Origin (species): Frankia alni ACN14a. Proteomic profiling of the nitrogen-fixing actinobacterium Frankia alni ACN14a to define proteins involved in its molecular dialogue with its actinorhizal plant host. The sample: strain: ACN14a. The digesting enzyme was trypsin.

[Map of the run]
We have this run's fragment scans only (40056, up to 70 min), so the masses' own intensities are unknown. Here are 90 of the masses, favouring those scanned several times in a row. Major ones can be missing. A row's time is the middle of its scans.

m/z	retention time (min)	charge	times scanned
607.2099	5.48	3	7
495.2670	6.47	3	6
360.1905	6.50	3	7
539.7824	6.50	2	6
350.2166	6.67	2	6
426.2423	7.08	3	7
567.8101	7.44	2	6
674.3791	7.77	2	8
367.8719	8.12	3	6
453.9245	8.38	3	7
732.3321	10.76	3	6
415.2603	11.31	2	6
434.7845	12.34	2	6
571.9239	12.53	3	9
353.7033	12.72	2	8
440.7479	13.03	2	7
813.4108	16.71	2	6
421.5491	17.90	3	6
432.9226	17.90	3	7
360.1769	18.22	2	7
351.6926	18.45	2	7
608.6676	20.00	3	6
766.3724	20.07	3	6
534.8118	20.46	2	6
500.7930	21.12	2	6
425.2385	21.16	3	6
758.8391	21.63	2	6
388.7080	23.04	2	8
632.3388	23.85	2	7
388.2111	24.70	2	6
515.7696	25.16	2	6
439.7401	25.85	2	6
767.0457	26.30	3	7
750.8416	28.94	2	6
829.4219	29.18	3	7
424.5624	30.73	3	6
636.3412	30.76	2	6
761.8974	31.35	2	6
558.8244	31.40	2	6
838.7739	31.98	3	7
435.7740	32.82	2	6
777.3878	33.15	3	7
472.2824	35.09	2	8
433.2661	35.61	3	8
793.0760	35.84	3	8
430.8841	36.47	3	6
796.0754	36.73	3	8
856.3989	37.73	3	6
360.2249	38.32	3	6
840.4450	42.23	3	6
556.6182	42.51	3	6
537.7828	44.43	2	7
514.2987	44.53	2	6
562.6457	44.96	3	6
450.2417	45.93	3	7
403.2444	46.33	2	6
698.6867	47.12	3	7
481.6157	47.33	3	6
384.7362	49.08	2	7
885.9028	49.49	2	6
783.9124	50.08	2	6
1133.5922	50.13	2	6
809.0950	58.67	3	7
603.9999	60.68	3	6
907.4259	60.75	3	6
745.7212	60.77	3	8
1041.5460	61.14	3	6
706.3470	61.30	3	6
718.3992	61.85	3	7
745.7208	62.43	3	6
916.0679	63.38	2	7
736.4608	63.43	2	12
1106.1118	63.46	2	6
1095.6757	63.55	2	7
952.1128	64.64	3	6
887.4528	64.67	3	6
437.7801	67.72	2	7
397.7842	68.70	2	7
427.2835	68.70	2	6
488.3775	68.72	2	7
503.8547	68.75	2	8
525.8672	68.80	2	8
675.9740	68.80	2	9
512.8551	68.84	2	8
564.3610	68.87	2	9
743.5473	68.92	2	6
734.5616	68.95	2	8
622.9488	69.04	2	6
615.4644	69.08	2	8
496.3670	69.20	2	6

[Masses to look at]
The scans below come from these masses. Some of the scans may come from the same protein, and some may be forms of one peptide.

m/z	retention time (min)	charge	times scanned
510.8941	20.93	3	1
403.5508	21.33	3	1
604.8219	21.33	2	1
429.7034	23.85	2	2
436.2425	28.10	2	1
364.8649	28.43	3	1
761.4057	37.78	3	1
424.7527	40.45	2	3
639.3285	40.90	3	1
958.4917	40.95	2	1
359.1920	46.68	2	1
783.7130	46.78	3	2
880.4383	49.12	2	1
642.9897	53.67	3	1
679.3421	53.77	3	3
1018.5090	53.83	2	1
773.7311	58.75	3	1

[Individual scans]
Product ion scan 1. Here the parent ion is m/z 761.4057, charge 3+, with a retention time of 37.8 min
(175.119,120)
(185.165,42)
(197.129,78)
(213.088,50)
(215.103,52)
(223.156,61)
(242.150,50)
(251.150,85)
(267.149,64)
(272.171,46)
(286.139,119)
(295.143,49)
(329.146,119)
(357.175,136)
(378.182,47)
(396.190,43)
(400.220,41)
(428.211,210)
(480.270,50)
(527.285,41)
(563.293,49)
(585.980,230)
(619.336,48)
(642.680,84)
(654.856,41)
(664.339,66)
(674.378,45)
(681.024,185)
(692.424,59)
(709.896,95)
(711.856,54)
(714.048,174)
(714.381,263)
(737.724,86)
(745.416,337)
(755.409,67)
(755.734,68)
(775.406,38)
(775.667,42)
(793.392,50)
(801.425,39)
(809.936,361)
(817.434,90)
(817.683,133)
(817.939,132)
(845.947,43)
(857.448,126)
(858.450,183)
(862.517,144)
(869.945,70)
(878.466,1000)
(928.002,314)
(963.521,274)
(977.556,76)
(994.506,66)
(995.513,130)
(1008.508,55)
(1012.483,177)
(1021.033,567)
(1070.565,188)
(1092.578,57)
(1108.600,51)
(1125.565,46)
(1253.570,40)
Marked peaks: 175.119 (y1+ +R), 272.171 (y2+ +P), 480.270 (y4+ +HA), 692.424 (y6+ +VL), 977.556 (y9+ +GVE), 1092.578 (y10+ +D), 674.378 (y12++ +VR), 709.896 (y13++ +A), 745.416 (y14++ +A), 809.936 (y15++ +E), 878.466 (y16++ +H), 928.002 (y17++ +V), 963.521 (y18++ +A), 1021.033 (y19++ +D), 681.024 (y19+++), 1070.565 (y20++ +V), 714.048 (y20+++), 737.724 (y21+++ +A), 242.150 (b3+ +AAV), 357.175 (b4+ +D), 428.211 (b5+ +A), 527.285 (b6+ +V), 664.339 (b7+ +H), 793.392 (b8+ +E), 801.425 (y15-NH3++), 869.945 (y16-NH3++), 400.220 (a5+), 755.409 (p-H2O+++), 755.734 (p-NH3+++), 215.103 (VD internal), 223.156 (LH-CO internal), 251.150 (LH internal), 286.139 (AVD internal), 714.381 (y20+++ isotope)
Top hit: AAVDAVHEAAVRDGVEVLHAPR [confident, 99%]
Protein: Glyoxalase family protein (FRAAL1293, Q0RR68)

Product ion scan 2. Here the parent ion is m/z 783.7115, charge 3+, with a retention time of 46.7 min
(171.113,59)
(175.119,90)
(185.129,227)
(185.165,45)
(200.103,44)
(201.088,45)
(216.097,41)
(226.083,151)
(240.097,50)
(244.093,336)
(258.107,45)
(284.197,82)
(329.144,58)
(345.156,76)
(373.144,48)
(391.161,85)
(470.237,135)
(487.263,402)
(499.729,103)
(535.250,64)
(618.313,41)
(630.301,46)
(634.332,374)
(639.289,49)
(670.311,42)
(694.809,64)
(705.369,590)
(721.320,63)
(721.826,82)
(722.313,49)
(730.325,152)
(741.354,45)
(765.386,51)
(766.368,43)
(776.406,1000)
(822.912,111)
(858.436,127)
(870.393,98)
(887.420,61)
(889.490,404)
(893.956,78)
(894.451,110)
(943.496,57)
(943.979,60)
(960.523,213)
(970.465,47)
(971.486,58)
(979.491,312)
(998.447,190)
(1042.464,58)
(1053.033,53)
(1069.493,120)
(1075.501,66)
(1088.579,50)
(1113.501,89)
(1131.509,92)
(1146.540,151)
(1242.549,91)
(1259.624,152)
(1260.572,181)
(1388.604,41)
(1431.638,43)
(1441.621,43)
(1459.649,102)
Marked peaks: no ion series assigned
Top hit: not identified

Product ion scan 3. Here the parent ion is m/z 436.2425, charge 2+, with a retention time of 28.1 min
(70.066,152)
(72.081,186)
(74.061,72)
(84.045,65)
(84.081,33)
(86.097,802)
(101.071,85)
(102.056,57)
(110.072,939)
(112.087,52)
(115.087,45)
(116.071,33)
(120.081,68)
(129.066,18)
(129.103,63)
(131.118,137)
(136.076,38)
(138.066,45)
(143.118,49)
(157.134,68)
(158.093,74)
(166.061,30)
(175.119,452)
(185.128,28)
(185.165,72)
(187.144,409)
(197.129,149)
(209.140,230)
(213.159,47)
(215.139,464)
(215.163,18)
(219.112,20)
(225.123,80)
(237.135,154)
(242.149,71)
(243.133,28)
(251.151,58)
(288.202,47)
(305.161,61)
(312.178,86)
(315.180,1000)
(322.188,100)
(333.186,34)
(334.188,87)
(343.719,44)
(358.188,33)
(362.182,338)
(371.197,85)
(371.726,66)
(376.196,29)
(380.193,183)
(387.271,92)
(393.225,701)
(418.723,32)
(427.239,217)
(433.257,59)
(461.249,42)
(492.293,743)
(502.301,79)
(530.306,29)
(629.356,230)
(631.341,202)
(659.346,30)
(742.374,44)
Marked peaks: 175.119 (y1+ +R), 322.188 (y2+ +F), 393.225 (y3+ +A), 492.293 (y4+ +V), 629.356 (y5+ +H), 315.180 (y5++), 371.726 (y6++ +L), 243.133 (b2+ +EL), 380.193 (b3+ +H), 158.093 (y1-NH3+), 305.161 (y2-NH3+), 376.196 (y3-NH3+), 225.123 (b2-H2O+), 362.182 (b3-H2O+), 461.249 (b4-H2O+), 102.056 (a1+), 215.139 (a2+), 427.239 (p-H2O++), 209.140 (HV-CO internal), 219.112 (AF internal), 237.135 (HV internal), 251.151 (LH internal), 72.081 (imm V), 84.045 (imm E-H2O), 86.097 (imm L/I), 110.072 (imm H), 112.087 (imm R-NH3), 120.081 (imm F)
Top hit: ELHVAFR [confident, 99%]
Protein: Glyoxalase family protein (FRAAL1293, Q0RR68)

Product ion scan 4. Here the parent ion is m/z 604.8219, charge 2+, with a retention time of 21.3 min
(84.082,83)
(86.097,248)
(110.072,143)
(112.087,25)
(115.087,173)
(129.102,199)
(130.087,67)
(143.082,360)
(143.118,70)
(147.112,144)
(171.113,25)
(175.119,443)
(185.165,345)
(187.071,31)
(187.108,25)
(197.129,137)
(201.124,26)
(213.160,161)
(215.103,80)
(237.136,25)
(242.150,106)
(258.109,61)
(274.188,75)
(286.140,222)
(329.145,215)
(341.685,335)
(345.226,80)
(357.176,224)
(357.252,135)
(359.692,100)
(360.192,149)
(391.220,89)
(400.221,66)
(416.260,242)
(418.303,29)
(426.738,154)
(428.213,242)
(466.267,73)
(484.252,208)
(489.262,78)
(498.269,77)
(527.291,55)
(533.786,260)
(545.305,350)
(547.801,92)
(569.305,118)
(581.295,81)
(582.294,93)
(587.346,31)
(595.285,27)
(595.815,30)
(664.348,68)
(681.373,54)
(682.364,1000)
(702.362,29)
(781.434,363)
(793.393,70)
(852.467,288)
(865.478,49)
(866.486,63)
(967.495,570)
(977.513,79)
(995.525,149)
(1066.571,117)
Relative to scan 1, this peptide measures about 1073.57 Da lighter. Shared peaks include scan 1's b3+, b4+, b5+, b7+, b8+ and y1+. Moved by the same mass, divided by the ion's charge: scan 1's y16++ to 341.685 (y6++ here), y17++ to 391.220 (y7++ here), y18++ to 426.738 (y8++ here), y19++ to 484.252 (y9++ here), y20++ to 533.786 (y10++ here).
Marked peaks: 175.119 (y1+ +R), 274.188 (y2+ +V), 345.226 (y3+ +A), 416.260 (y4+ +A), 545.305 (y5+ +E), 682.364 (y6+ +H), 341.685 (y6++), 781.434 (y7+ +V), 391.220 (y7++), 852.467 (y8+ +A), 426.738 (y8++), 967.495 (y9+ +D), 484.252 (y9++), 1066.571 (y10+ +V), 533.786 (y10++), 569.305 (y11++ +A), 143.082 (b2+ +AA), 242.150 (b3+ +V), 357.176 (b4+ +D), 428.213 (b5+ +A), 664.348 (b7+ +VH), 793.393 (b8+ +E), 115.087 (a2+), 400.221 (a5+), 595.815 (p-H2O++), 143.118 (AV-CO internal), 171.113 (AV internal), 187.071 (DA internal), 187.108 (VD-CO internal), 215.103 (VD internal), 237.136 (VH internal), 286.140 (AVD internal), 110.072 (imm H), 112.087 (imm R-NH3)
Top hit: AAVDAVHEAAVR [confident, 99%]
Protein: Glyoxalase family protein (FRAAL1293, Q0RR68)

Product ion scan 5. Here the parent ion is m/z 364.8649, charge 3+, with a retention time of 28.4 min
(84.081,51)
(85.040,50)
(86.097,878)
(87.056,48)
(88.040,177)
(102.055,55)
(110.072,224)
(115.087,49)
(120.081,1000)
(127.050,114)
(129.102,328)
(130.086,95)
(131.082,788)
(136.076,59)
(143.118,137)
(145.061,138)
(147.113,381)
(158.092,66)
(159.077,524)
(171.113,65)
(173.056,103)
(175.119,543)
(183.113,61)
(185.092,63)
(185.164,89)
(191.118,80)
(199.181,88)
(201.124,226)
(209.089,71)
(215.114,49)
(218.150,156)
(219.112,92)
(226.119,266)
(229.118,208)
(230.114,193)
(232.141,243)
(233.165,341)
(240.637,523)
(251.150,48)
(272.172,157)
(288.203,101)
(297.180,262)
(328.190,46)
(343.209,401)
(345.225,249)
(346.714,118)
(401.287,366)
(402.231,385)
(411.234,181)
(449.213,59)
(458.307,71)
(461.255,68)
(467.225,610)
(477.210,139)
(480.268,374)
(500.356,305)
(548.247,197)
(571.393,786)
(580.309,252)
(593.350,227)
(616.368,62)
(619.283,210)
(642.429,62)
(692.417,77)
Against scan 1, this peptide measures about 1189.62 Da lighter. Recurring here: that scan's y1+, y2+, y4+ and y6+.
Marked peaks: 175.119 (y1+ +R), 272.172 (y2+ +P), 343.209 (y3+ +A), 480.268 (y4+ +H), 240.637 (y4++), 593.350 (y5+ +L), 297.180 (y5++), 692.417 (y6+ +V), 346.714 (y6++), 411.234 (y7++ +E), 173.056 (b2+ +DG), 158.092 (y1-NH3+), 402.231 (y7-H2O++), 88.040 (a1+), 145.061 (a2+), 328.190 (VEV internal), 86.097 (imm L/I), 102.055 (imm E), 110.072 (imm H)
Top hit: DGVEVLHAPR [confident, 99%]
Protein: Glyoxalase family protein (FRAAL1293, Q0RR68)

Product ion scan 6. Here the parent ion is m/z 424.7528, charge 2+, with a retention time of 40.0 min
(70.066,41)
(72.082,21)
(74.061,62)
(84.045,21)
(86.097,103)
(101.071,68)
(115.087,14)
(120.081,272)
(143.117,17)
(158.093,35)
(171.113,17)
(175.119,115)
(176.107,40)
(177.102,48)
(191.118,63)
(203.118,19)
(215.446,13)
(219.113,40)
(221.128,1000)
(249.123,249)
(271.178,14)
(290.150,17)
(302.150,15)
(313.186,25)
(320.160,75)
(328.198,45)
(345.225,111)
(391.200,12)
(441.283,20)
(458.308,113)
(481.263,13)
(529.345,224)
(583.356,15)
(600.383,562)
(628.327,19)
Marked peaks: 175.119 (y1+ +R), 345.225 (y3+ +GI), 458.308 (y4+ +I), 529.345 (y5+ +A), 600.383 (y6+ +A), 249.123 (b2+ +TF), 320.160 (b3+ +A), 391.200 (b4+ +A), 158.093 (y1-NH3+), 271.178 (y2-NH3+), 328.198 (y3-NH3+), 441.283 (y4-NH3+), 583.356 (y6-NH3+), 302.150 (b3-H2O+), 74.061 (a1+), 221.128 (a2+), 143.117 (IG-CO internal), 171.113 (IG internal), 191.118 (FA-CO internal), 219.113 (FA internal), 290.150 (FAA internal), 313.186 (AAIG internal), 86.097 (imm L/I), 120.081 (imm F)
Top hit: TFAAIGIR [confident, 99%]
Protein: Glyoxalase family protein (FRAAL1293, Q0RR68)

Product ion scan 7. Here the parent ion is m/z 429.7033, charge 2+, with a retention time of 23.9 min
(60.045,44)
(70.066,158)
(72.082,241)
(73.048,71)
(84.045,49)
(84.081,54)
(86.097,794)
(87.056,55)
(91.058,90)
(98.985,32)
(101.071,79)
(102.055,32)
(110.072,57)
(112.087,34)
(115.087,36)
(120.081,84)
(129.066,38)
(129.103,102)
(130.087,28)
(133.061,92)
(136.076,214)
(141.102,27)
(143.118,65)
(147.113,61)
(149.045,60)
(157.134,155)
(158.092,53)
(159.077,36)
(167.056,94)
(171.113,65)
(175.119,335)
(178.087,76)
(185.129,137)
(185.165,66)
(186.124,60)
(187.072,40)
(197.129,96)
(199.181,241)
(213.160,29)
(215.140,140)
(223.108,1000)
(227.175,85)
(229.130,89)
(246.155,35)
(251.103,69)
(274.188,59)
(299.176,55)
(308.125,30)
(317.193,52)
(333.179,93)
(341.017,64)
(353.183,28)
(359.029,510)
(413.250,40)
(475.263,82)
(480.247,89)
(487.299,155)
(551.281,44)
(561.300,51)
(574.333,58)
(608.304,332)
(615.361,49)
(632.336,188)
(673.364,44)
Marked peaks: 147.113 (y1+ +K), 333.179 (y3+ +GE), 480.247 (y4+ +F), 551.281 (y5+ +A), 608.304 (y6+ +G), 251.103 (b2+ +SY), 308.125 (b3+ +G), 129.103 (y1-H2O+), 130.087 (y1-NH3+), 60.045 (a1+), 223.108 (a2+), 84.045 (imm E-H2O), 84.081 (imm K-NH3), 102.055 (imm E), 120.081 (imm F), 136.076 (imm Y)
Top hit: SYGAFGEK [confident, 99%]
Protein: thioredoxin-dependent peroxiredoxin (FRAAL1523, Q0RQJ5)

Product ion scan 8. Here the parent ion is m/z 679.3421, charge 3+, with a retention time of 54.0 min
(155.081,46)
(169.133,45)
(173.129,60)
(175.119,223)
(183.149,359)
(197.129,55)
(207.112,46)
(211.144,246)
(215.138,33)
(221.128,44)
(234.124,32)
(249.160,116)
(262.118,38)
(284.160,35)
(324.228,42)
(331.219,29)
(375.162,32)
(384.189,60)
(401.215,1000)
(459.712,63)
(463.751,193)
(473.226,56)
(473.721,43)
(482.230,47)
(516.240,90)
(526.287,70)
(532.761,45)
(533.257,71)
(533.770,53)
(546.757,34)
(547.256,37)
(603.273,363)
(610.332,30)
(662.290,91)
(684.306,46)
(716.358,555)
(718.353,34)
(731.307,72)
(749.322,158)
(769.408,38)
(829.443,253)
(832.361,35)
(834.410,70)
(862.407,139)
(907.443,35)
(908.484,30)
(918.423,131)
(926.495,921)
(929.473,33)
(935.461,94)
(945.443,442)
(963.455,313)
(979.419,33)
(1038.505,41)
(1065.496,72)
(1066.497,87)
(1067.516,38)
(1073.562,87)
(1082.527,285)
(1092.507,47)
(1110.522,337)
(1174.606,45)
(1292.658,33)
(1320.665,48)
Marked peaks: 175.119 (y1+ +R), 401.215 (y3+ +PE), 516.240 (y4+ +D), 603.273 (y5+ +S), 716.358 (y6+ +L), 829.443 (y7+ +L), 926.495 (y8+ +P), 463.751 (y8++), 1073.562 (y9+ +F), 1174.606 (y10+ +T), 662.290 (b5+), 749.322 (b6+ +S), 375.162 (b6++), 862.407 (b7+ +L), 963.455 (b8+ +T), 482.230 (b8++), 1110.522 (b9+ +F), 1320.665 (b11+ +PL), 384.189 (y3-NH3+), 908.484 (y8-H2O+), 731.307 (b6-H2O+), 945.443 (b8-H2O+), 473.226 (b8-H2O++), 473.721 (b8-NH3++), 1092.507 (b9-H2O+), 546.757 (b9-H2O++), 547.256 (b9-NH3++), 834.410 (a7+), 935.461 (a8+), 1082.527 (a9+), 1292.658 (a11+), 183.149 (PL-CO internal), 197.129 (LT-H2O internal), 211.144 (PL internal), 215.138 (LT internal), 324.228 (PLL internal), 526.287 (PLLSD internal)
Top hit: FRDNESLTFPLLSDPER [confident, 99%]
Protein: thioredoxin-dependent peroxiredoxin (FRAAL1523, Q0RQJ5)

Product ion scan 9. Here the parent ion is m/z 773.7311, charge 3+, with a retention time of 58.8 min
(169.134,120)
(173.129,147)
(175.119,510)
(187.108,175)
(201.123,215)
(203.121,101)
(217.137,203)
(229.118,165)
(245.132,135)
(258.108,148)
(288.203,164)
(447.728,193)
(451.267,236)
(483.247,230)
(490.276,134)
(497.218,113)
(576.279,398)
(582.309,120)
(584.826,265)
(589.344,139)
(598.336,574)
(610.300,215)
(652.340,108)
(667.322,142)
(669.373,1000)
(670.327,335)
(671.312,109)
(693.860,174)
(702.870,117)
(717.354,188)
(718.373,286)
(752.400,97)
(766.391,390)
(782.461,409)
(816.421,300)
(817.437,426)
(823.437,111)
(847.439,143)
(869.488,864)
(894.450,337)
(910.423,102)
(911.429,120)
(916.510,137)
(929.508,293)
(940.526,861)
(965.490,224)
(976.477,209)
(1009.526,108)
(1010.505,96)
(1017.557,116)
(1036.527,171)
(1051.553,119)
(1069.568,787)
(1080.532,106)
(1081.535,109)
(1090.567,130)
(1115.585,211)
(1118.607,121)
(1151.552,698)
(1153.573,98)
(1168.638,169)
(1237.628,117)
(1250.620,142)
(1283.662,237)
Marked peaks: 175.119 (y1+ +R), 288.203 (y2+ +L), 451.267 (y3+ +Y), 598.336 (y4+ +F), 669.373 (y5+ +A), 782.461 (y6+ +L), 869.488 (y7+ +S), 940.526 (y8+ +A), 1069.568 (y9+ +E), 1168.638 (y10+ +V), 584.826 (y10++), 1283.662 (y11+ +D), 245.132 (b2+ +ML), 497.218 (b4+ +DH), 610.300 (b5+ +I), 667.322 (b6+ +G), 766.391 (b7+ +V), 894.450 (b8+ +Q), 447.728 (b8++), 965.490 (b9+ +A), 483.247 (b9++), 1036.527 (b10+ +A), 1151.552 (b11+ +D), 576.279 (b11++), 1250.620 (b12+ +V), 652.340 (y5-NH3+), 1051.553 (y9-H2O+), 217.137 (a2+), 582.309 (a5+), 173.129 (SL-CO internal), 201.123 (SL internal), 229.118 (LD internal), 258.108 (AAD internal)
Top hit: MLDHIGVQAADVEASLAFYLR [confident, 99%]
Protein: Glyoxalase family protein (FRAAL1293, Q0RR68)
Further peaks fit a co-eluting peptide: MVESLQISAQLTTVVEVDVTR [z=3] - 718.373 (y6+), 817.437 (y7+), 916.510 (y8+), 1017.557 (y9+), 1118.607 (y10+)

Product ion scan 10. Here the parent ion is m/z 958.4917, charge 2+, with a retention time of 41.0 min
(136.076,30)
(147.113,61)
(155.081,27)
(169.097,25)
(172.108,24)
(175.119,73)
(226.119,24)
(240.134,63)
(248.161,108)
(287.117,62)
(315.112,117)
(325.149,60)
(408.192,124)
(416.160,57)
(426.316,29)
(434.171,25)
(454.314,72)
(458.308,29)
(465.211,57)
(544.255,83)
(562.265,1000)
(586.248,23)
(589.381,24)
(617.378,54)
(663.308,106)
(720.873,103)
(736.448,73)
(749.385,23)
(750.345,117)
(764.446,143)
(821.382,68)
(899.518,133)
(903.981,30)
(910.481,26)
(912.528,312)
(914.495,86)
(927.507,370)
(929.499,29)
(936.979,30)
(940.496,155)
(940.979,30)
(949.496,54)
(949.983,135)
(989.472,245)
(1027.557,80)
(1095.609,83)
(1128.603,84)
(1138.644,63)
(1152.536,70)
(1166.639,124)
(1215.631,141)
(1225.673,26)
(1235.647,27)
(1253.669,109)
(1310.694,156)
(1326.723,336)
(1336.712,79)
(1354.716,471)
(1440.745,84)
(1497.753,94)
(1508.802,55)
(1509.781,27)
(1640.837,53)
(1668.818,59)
Marked peaks: 147.113 (y1+ +K), 248.161 (y2+ +T), 408.192 (y3+ +C(+57.02)), 465.211 (y4+ +G), 562.265 (y5+ +P), 663.308 (y6+ +T), 750.345 (y7+ +S), 821.382 (y8+ +A), 989.472 (y10+ +PA), 1152.536 (y11+ +Y), 454.314 (b4+), 617.378 (b5+ +Y), 764.446 (b6+ +F), 927.507 (b7+ +Y), 1095.609 (b9+ +PA), 1166.639 (b10+ +A), 1253.669 (b11+ +S), 1354.716 (b12+ +T), 1508.802 (b14+ +PG), 1668.818 (b15+ +C(+57.02)), 544.255 (y5-H2O+), 910.481 (b7-NH3+), 1235.647 (b11-H2O+), 1336.712 (b12-H2O+), 426.316 (a4+), 589.381 (a5+), 736.448 (a6+), 899.518 (a7+), 1138.644 (a10+), 1225.673 (a11+), 1326.723 (a12+), 1640.837 (a15+), 949.983 (p-NH3++), 155.081 (PG internal), 169.097 (PA internal), 240.134 (PAA internal), 315.112 (PGC(+57.02) internal), 416.160 (TPGC(+57.02) internal), 136.076 (imm Y)
Top hit: RVVVYFYPAASTPGC(+57.02)TK [confident, 99%]
Protein: thioredoxin-dependent peroxiredoxin (FRAAL1523, Q0RQJ5)
Further peaks fit a co-eluting peptide: VGTYGPQSTDPTQQGLLR [z=2] - 175.119 (y1+), 458.308 (y4+), 912.528 (y8+), 1027.557 (y9+), 1128.603 (y10+), 1215.631 (y11+), 1440.745 (y13+)

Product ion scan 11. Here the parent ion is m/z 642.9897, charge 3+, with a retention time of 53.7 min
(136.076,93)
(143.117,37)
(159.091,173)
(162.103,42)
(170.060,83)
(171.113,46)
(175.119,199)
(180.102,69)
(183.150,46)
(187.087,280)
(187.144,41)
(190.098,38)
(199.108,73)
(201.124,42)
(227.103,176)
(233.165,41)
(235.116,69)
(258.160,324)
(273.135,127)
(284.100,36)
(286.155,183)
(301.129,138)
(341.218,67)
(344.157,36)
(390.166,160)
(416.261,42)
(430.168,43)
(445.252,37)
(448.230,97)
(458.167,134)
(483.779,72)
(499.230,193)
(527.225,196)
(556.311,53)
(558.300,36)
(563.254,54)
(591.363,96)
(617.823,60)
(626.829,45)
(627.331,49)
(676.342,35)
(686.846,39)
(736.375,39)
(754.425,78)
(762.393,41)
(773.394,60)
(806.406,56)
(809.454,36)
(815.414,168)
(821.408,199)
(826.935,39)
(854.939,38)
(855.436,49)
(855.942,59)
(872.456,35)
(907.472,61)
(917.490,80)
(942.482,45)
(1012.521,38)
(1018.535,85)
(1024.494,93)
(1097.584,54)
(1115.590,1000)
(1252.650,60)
Marked peaks: 175.119 (y1+ +R), 591.363 (y5+), 754.425 (y6+ +Y), 917.490 (y7+ +Y), 1018.535 (y8+ +T), 1115.590 (y9+ +P), 558.300 (y9++), 1252.650 (y10+ +H), 626.829 (y10++), 821.408 (y13++ +PEY), 286.155 (b2+ +VW), 1097.584 (y9-H2O+), 617.823 (y10-H2O++), 258.160 (a2+), 171.113 (PT-CO internal), 199.108 (PT internal), 227.103 (PE internal), 273.135 (YH-CO internal), 301.129 (YH internal), 390.166 (PEY internal), 499.230 (YHPT internal), 527.225 (PEYH internal), 136.076 (imm Y), 159.091 (imm W), 627.331 (y10++ isotope)
Top hit: VWPEYHPTYYGVFLR [confident, 98%]
Protein: Glyoxalase family protein (FRAAL1293, Q0RR68)

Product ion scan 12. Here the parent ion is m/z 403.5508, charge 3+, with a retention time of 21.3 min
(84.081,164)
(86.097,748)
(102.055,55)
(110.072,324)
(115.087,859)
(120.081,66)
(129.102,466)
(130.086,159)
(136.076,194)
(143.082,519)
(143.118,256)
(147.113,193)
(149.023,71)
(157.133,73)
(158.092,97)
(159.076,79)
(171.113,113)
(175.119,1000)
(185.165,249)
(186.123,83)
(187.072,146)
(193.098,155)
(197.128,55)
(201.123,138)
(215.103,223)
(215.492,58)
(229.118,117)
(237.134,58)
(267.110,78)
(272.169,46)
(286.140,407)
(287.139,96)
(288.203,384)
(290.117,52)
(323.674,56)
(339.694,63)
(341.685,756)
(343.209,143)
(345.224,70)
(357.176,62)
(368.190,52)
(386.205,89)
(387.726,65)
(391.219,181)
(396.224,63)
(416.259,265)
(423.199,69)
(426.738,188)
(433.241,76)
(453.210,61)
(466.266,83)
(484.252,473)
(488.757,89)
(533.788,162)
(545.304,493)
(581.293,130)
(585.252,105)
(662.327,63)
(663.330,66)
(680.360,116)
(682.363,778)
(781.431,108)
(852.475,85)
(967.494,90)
The same neutral mass as scan 4, at another charge and at about the same time. The peaks in common include scan 4's y6++, y7+, y7++, y8+, y8++, y9+, y9++ and y10++.
Marked peaks: 175.119 (y1+ +R), 345.224 (y3+ +AV), 416.259 (y4+ +A), 545.304 (y5+ +E), 682.363 (y6+ +H), 341.685 (y6++), 781.431 (y7+ +V), 391.219 (y7++), 852.475 (y8+ +A), 426.738 (y8++), 967.494 (y9+ +D), 484.252 (y9++), 533.788 (y10++ +V), 143.082 (b2+ +AA), 357.176 (b4+ +VD), 158.092 (y1-NH3+), 115.087 (a2+), 143.118 (AV-CO internal), 159.076 (DA-CO internal), 171.113 (AV internal), 187.072 (DA internal), 215.103 (VD internal), 237.134 (VH internal), 267.110 (HE internal), 286.140 (AVD internal), 423.199 (DAVH internal), 102.055 (imm E), 110.072 (imm H)
Top hit: AAVDAVHEAAVR [confident, 99%]
Protein: Glyoxalase family protein (FRAAL1293, Q0RR68)

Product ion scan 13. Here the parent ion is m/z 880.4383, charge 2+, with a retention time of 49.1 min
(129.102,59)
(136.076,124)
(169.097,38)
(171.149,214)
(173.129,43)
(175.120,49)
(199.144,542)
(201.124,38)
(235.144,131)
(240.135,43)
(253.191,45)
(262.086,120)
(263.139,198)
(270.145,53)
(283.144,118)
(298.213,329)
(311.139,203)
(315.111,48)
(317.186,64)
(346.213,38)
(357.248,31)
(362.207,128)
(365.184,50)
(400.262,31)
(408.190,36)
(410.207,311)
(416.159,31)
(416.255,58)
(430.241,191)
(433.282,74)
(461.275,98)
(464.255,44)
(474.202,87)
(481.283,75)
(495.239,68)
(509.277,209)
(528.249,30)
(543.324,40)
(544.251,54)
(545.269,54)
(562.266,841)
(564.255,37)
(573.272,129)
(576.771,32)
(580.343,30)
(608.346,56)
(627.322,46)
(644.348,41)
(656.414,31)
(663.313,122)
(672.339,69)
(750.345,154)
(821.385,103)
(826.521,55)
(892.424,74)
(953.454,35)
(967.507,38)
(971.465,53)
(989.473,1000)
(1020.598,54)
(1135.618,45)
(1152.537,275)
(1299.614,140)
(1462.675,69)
Against scan 10, this peptide measures about 156.11 Da lighter. The peaks in common include scan 10's y3+, y5+, y6+, y7+, y8+, y10+ and y11+. Moved by the same mass: that scan's b4+ to 298.213 (b3+ here), b5+ to 461.275 (b4+ here), b6+ to 608.346 (b5+ here).
Marked peaks: 408.190 (y3+ +C(+57.02)TK), 562.266 (y5+ +PG), 663.313 (y6+ +T), 750.345 (y7+ +S), 821.385 (y8+ +A), 892.424 (y9+ +A), 989.473 (y10+ +P), 495.239 (y10++), 1152.537 (y11+ +Y), 576.771 (y11++), 1299.614 (y12+ +F), 1462.675 (y13+ +Y), 199.144 (b2+ +VV), 298.213 (b3+ +V), 461.275 (b4+ +Y), 608.346 (b5+ +F), 129.102 (y1-H2O+), 544.251 (y5-H2O+), 971.465 (y10-H2O+), 171.149 (a2+), 433.282 (a4+), 169.097 (PA internal), 235.144 (VY-CO internal), 240.135 (PAA internal), 263.139 (VY internal), 283.144 (YF-CO internal), 311.139 (YF internal), 315.111 (PGC(+57.02) internal), 362.207 (VVY internal), 410.207 (VYF internal), 416.159 (TPGC(+57.02) internal), 474.202 (YFY internal), 509.277 (VVYF internal), 573.272 (VYFY internal), 136.076 (imm Y)
Top hit: VVVYFYPAASTPGC(+57.02)TK [confident, 99%]
Protein: thioredoxin-dependent peroxiredoxin (FRAAL1523, Q0RQJ5)
Further peaks fit a co-eluting peptide: TC(+57.02)VEAFMNSGKDYDGHGLLIPTGR [z=3] - 175.120 (y1+), 262.086 (b2+), 430.241 (y4+), 543.324 (y5+), 656.414 (y6+), 826.521 (y8+), 1020.598 (y10+), 1135.618 (y11+)

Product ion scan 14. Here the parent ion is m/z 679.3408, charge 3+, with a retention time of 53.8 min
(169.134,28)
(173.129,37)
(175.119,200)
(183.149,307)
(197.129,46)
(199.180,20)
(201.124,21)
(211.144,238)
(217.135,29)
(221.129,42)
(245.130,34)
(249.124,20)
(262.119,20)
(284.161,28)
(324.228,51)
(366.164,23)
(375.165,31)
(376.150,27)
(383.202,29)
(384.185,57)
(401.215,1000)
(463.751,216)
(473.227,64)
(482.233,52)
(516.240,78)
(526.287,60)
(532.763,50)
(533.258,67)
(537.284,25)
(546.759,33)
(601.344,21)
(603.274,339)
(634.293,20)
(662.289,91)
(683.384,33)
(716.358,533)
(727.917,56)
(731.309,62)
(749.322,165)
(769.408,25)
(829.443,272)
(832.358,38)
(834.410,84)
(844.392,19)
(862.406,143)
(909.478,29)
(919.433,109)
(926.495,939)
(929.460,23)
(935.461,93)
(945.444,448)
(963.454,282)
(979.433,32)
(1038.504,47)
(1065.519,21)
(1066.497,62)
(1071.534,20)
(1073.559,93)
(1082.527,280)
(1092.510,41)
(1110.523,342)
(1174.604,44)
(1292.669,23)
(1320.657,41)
The same precursor as scan 8 and at about the same time. Shared peaks include scan 8's y4+, y5+, y6+, y7+, y8+, y8++, y9+ and y10+.
Marked peaks: 175.119 (y1+ +R), 401.215 (y3+ +PE), 516.240 (y4+ +D), 603.274 (y5+ +S), 716.358 (y6+ +L), 829.443 (y7+ +L), 926.495 (y8+ +P), 463.751 (y8++), 1073.559 (y9+ +F), 537.284 (y9++), 1174.604 (y10+ +T), 662.289 (b5+), 749.322 (b6+ +S), 375.165 (b6++), 862.406 (b7+ +L), 963.454 (b8+ +T), 482.233 (b8++), 1110.523 (b9+ +F), 1320.657 (b11+ +PL), 383.202 (y3-H2O+), 384.185 (y3-NH3+), 731.309 (b6-H2O+), 366.164 (b6-H2O++), 844.392 (b7-H2O+), 945.444 (b8-H2O+), 473.227 (b8-H2O++), 1092.510 (b9-H2O+), 546.759 (b9-H2O++), 634.293 (a5+), 834.410 (a7+), 935.461 (a8+), 1082.527 (a9+), 1292.669 (a11+), 173.129 (SL-CO internal), 183.149 (PL-CO internal), 201.124 (SL internal), 211.144 (PL internal), 217.135 (FP-CO internal), 221.129 (TF-CO internal), 245.130 (FP internal), 249.124 (TF internal), 324.228 (PLL internal), 526.287 (PLLSD internal)
Top hit: FRDNESLTFPLLSDPER [confident, 99%]
Protein: thioredoxin-dependent peroxiredoxin (FRAAL1523, Q0RQJ5)

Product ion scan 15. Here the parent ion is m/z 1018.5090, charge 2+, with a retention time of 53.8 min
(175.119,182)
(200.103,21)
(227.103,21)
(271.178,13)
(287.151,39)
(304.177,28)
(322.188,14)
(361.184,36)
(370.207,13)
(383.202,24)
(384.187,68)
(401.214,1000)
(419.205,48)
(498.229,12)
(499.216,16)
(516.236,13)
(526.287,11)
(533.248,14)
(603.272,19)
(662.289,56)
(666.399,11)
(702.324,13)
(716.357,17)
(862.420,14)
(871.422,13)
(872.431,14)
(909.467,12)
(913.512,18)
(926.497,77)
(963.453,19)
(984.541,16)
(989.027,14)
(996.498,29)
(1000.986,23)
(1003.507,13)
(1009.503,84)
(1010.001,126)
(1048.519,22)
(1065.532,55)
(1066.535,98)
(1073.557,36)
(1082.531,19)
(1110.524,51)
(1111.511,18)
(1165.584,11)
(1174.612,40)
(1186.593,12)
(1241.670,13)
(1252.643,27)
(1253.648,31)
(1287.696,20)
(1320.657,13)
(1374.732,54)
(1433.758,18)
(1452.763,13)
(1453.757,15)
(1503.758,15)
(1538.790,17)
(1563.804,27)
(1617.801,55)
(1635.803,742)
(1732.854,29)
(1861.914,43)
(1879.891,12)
Same neutral mass as scan 8, in a different charge state and at about the same time. Recurring here: that scan's y1+, y3+, y4+, y5+, y6+, y8+, y9+ and y10+.
Marked peaks: 175.119 (y1+ +R), 401.214 (y3+ +PE), 516.236 (y4+ +D), 603.272 (y5+ +S), 716.357 (y6+ +L), 926.497 (y8+ +PL), 1073.557 (y9+ +F), 1174.612 (y10+ +T), 1287.696 (y11+ +L), 1374.732 (y12+ +S), 1503.758 (y13+ +E), 1617.801 (y14+ +N), 304.177 (b2+ +FR), 419.205 (b3+ +D), 533.248 (b4+ +N), 662.289 (b5+ +E), 963.453 (b8+ +SLT), 1110.524 (b9+ +F), 1320.657 (b11+ +PL), 1433.758 (b12+ +L), 1635.803 (b14+ +SD), 1732.854 (b15+ +P), 1861.914 (b16+ +E), 383.202 (y3-H2O+), 384.187 (y3-NH3+), 498.229 (y4-H2O+), 499.216 (y4-NH3+), 909.467 (y8-NH3+), 287.151 (b2-NH3+), 1082.531 (a9+), 1009.503 (p-H2O++), 1010.001 (p-NH3++), 227.103 (PE internal), 526.287 (PLLSD internal)
Top hit: FRDNESLTFPLLSDPER [confident, 99%]
Protein: thioredoxin-dependent peroxiredoxin (FRAAL1523, Q0RQJ5)

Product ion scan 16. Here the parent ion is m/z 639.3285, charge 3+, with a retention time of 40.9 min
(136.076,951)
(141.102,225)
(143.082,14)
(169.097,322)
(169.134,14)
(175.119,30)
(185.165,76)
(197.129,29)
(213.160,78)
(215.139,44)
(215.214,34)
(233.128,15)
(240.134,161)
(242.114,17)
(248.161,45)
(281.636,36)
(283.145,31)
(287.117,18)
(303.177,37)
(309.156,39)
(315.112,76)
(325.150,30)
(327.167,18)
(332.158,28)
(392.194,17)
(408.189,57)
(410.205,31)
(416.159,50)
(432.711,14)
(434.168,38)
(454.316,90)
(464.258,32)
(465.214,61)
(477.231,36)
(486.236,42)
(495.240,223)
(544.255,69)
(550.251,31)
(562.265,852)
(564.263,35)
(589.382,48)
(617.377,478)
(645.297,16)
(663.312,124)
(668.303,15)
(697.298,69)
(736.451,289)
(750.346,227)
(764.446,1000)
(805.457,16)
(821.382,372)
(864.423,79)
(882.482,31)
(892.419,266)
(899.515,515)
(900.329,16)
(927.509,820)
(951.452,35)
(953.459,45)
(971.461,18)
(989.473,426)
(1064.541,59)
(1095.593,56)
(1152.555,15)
The same neutral mass as scan 10, at another charge and at about the same time. Recurring here: scan 10's y2+, y3+, y4+, y5+, y6+, y7+, y8+ and y10+.
Marked peaks: 248.161 (y2+ +TK), 408.189 (y3+ +C(+57.02)), 465.214 (y4+ +G), 562.265 (y5+ +P), 281.636 (y5++), 663.312 (y6+ +T), 332.158 (y6++), 750.346 (y7+ +S), 821.382 (y8+ +A), 892.419 (y9+ +A), 989.473 (y10+ +P), 495.240 (y10++), 454.316 (b4+), 617.377 (b5+ +Y), 764.446 (b6+ +F), 927.509 (b7+ +Y), 464.258 (b7++), 1095.593 (b9+ +PA), 544.255 (y5-H2O+), 645.297 (y6-H2O+), 971.461 (y10-H2O+), 486.236 (y10-H2O++), 589.382 (a5+), 736.451 (a6+), 899.515 (a7+), 141.102 (PA-CO internal), 143.082 (AA internal), 169.097 (PA internal), 240.134 (PAA internal), 315.112 (PGC(+57.02) internal), 327.167 (PAAS internal), 410.205 (VYF internal), 416.159 (TPGC(+57.02) internal), 136.076 (imm Y)
Top hit: RVVVYFYPAASTPGC(+57.02)TK [confident, 99%]
Protein: thioredoxin-dependent peroxiredoxin (FRAAL1523, Q0RQJ5)

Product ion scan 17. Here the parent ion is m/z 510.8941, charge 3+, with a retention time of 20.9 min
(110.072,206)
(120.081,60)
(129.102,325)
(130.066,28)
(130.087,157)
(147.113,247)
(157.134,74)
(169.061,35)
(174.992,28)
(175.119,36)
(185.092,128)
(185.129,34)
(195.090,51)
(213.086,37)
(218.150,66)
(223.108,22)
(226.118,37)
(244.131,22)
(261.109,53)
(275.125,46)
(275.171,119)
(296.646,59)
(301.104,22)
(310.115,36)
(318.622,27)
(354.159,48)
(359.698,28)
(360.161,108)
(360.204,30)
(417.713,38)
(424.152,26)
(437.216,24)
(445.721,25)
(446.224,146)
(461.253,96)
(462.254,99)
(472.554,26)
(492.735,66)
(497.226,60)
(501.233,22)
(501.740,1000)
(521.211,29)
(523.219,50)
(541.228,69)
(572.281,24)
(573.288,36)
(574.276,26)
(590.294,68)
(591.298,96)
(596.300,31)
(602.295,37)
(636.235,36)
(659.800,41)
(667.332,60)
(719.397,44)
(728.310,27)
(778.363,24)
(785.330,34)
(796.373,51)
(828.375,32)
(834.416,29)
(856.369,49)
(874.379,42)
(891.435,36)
Marked peaks: 223.108 (y2+ +GF), 360.161 (y3+ +H), 497.226 (y4+ +H), 596.300 (y5+ +V), 667.332 (y6+ +A), 796.373 (y7+ +E), 602.295 (y11++), 659.800 (y12++ +D), 472.554 (y13+++ +P), 213.086 (b2+ +DP), 636.235 (b6+), 318.622 (b6++), 778.363 (y7-H2O+), 185.092 (a2+), 310.115 (DGH internal), 437.216 (EAVH internal), 521.211 (PDGHN internal), 110.072 (imm H), 120.081 (imm F)
Top hit: DPDGHNVEAVHHGF [confident, 99%]
Protein: Glyoxalase family protein (FRAAL1293, Q0RR68)

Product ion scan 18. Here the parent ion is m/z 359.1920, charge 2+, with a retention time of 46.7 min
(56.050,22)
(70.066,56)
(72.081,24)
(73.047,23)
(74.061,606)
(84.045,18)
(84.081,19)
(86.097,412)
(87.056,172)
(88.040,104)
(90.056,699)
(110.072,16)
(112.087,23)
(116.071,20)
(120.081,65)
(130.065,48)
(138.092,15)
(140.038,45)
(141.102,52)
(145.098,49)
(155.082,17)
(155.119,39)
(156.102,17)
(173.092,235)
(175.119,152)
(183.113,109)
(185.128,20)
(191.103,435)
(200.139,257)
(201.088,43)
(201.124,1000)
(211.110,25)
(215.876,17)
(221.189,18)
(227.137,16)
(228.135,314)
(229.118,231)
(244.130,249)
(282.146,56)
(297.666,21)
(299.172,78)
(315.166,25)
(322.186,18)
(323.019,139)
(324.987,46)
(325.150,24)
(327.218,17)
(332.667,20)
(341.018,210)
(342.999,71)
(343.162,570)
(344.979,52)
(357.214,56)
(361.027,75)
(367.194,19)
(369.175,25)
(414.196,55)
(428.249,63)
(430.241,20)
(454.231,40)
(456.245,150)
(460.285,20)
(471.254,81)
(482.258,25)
Marked peaks: 90.056 (y1+ +A), 191.103 (y2+ +T), 229.118 (b2+ +DL), 343.162 (b3+ +N), 456.245 (b4+ +L), 173.092 (y2-H2O+), 244.130 (y3-H2O+), 357.214 (y4-H2O+), 471.254 (y5-H2O+), 211.110 (b2-H2O+), 325.150 (b3-H2O+), 88.040 (a1+), 201.124 (a2+), 315.166 (a3+), 428.249 (a4+), 185.128 (LA internal), 200.139 (LN-CO internal), 228.135 (LN internal), 299.172 (NLA internal), 74.061 (imm T), 86.097 (imm L/I), 87.056 (imm N)
Top hit: DLNLATA [confident, 98%]
Protein: thioredoxin-dependent peroxiredoxin (FRAAL1523, Q0RQJ5)

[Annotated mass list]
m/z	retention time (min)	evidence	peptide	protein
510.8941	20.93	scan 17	DPDGHNVEAVHHGF	Glyoxalase family protein (Q0RR68)
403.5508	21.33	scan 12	AAVDAVHEAAVR	Glyoxalase family protein (Q0RR68)
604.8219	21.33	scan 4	AAVDAVHEAAVR	Glyoxalase family protein (Q0RR68)
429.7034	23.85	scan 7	SYGAFGEK	thioredoxin-dependent peroxiredoxin (Q0RQJ5)
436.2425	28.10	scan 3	ELHVAFR	Glyoxalase family protein (Q0RR68)
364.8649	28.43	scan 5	DGVEVLHAPR	Glyoxalase family protein (Q0RR68)
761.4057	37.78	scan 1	AAVDAVHEAAVRDGVEVLHAPR	Glyoxalase family protein (Q0RR68)
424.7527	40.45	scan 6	TFAAIGIR	Glyoxalase family protein (Q0RR68)
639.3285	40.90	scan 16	RVVVYFYPAASTPGC(+57.02)TK	thioredoxin-dependent peroxiredoxin (Q0RQJ5)
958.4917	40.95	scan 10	RVVVYFYPAASTPGC(+57.02)TK	thioredoxin-dependent peroxiredoxin (Q0RQJ5)
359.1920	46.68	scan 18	DLNLATA	thioredoxin-dependent peroxiredoxin (Q0RQJ5)
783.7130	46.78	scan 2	unassigned	-
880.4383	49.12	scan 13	VVVYFYPAASTPGC(+57.02)TK	thioredoxin-dependent peroxiredoxin (Q0RQJ5)
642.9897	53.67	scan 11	VWPEYHPTYYGVFLR	Glyoxalase family protein (Q0RR68)
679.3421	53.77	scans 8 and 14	FRDNESLTFPLLSDPER	thioredoxin-dependent peroxiredoxin (Q0RQJ5)
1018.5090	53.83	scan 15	FRDNESLTFPLLSDPER	thioredoxin-dependent peroxiredoxin (Q0RQJ5)
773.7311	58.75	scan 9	MLDHIGVQAADVEASLAFYLR	Glyoxalase family protein (Q0RR68)

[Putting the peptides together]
- Scans 1, 3, 4, 5, 6, 9, 11, 12 and 17: 8 peptides of Glyoxalase family protein (FRAAL1293, Q0RR68). These scans cover residues 1-29, 65-71 and 76-126 of its 126 residues.
- Scans 7, 8, 10, 13, 14, 15, 16 and 18: 5 peptides of thioredoxin-dependent peroxiredoxin (FRAAL1523, Q0RQJ5). These scans cover residues 38-54, 87-103, 108-115 and 157-163 of its 163 residues.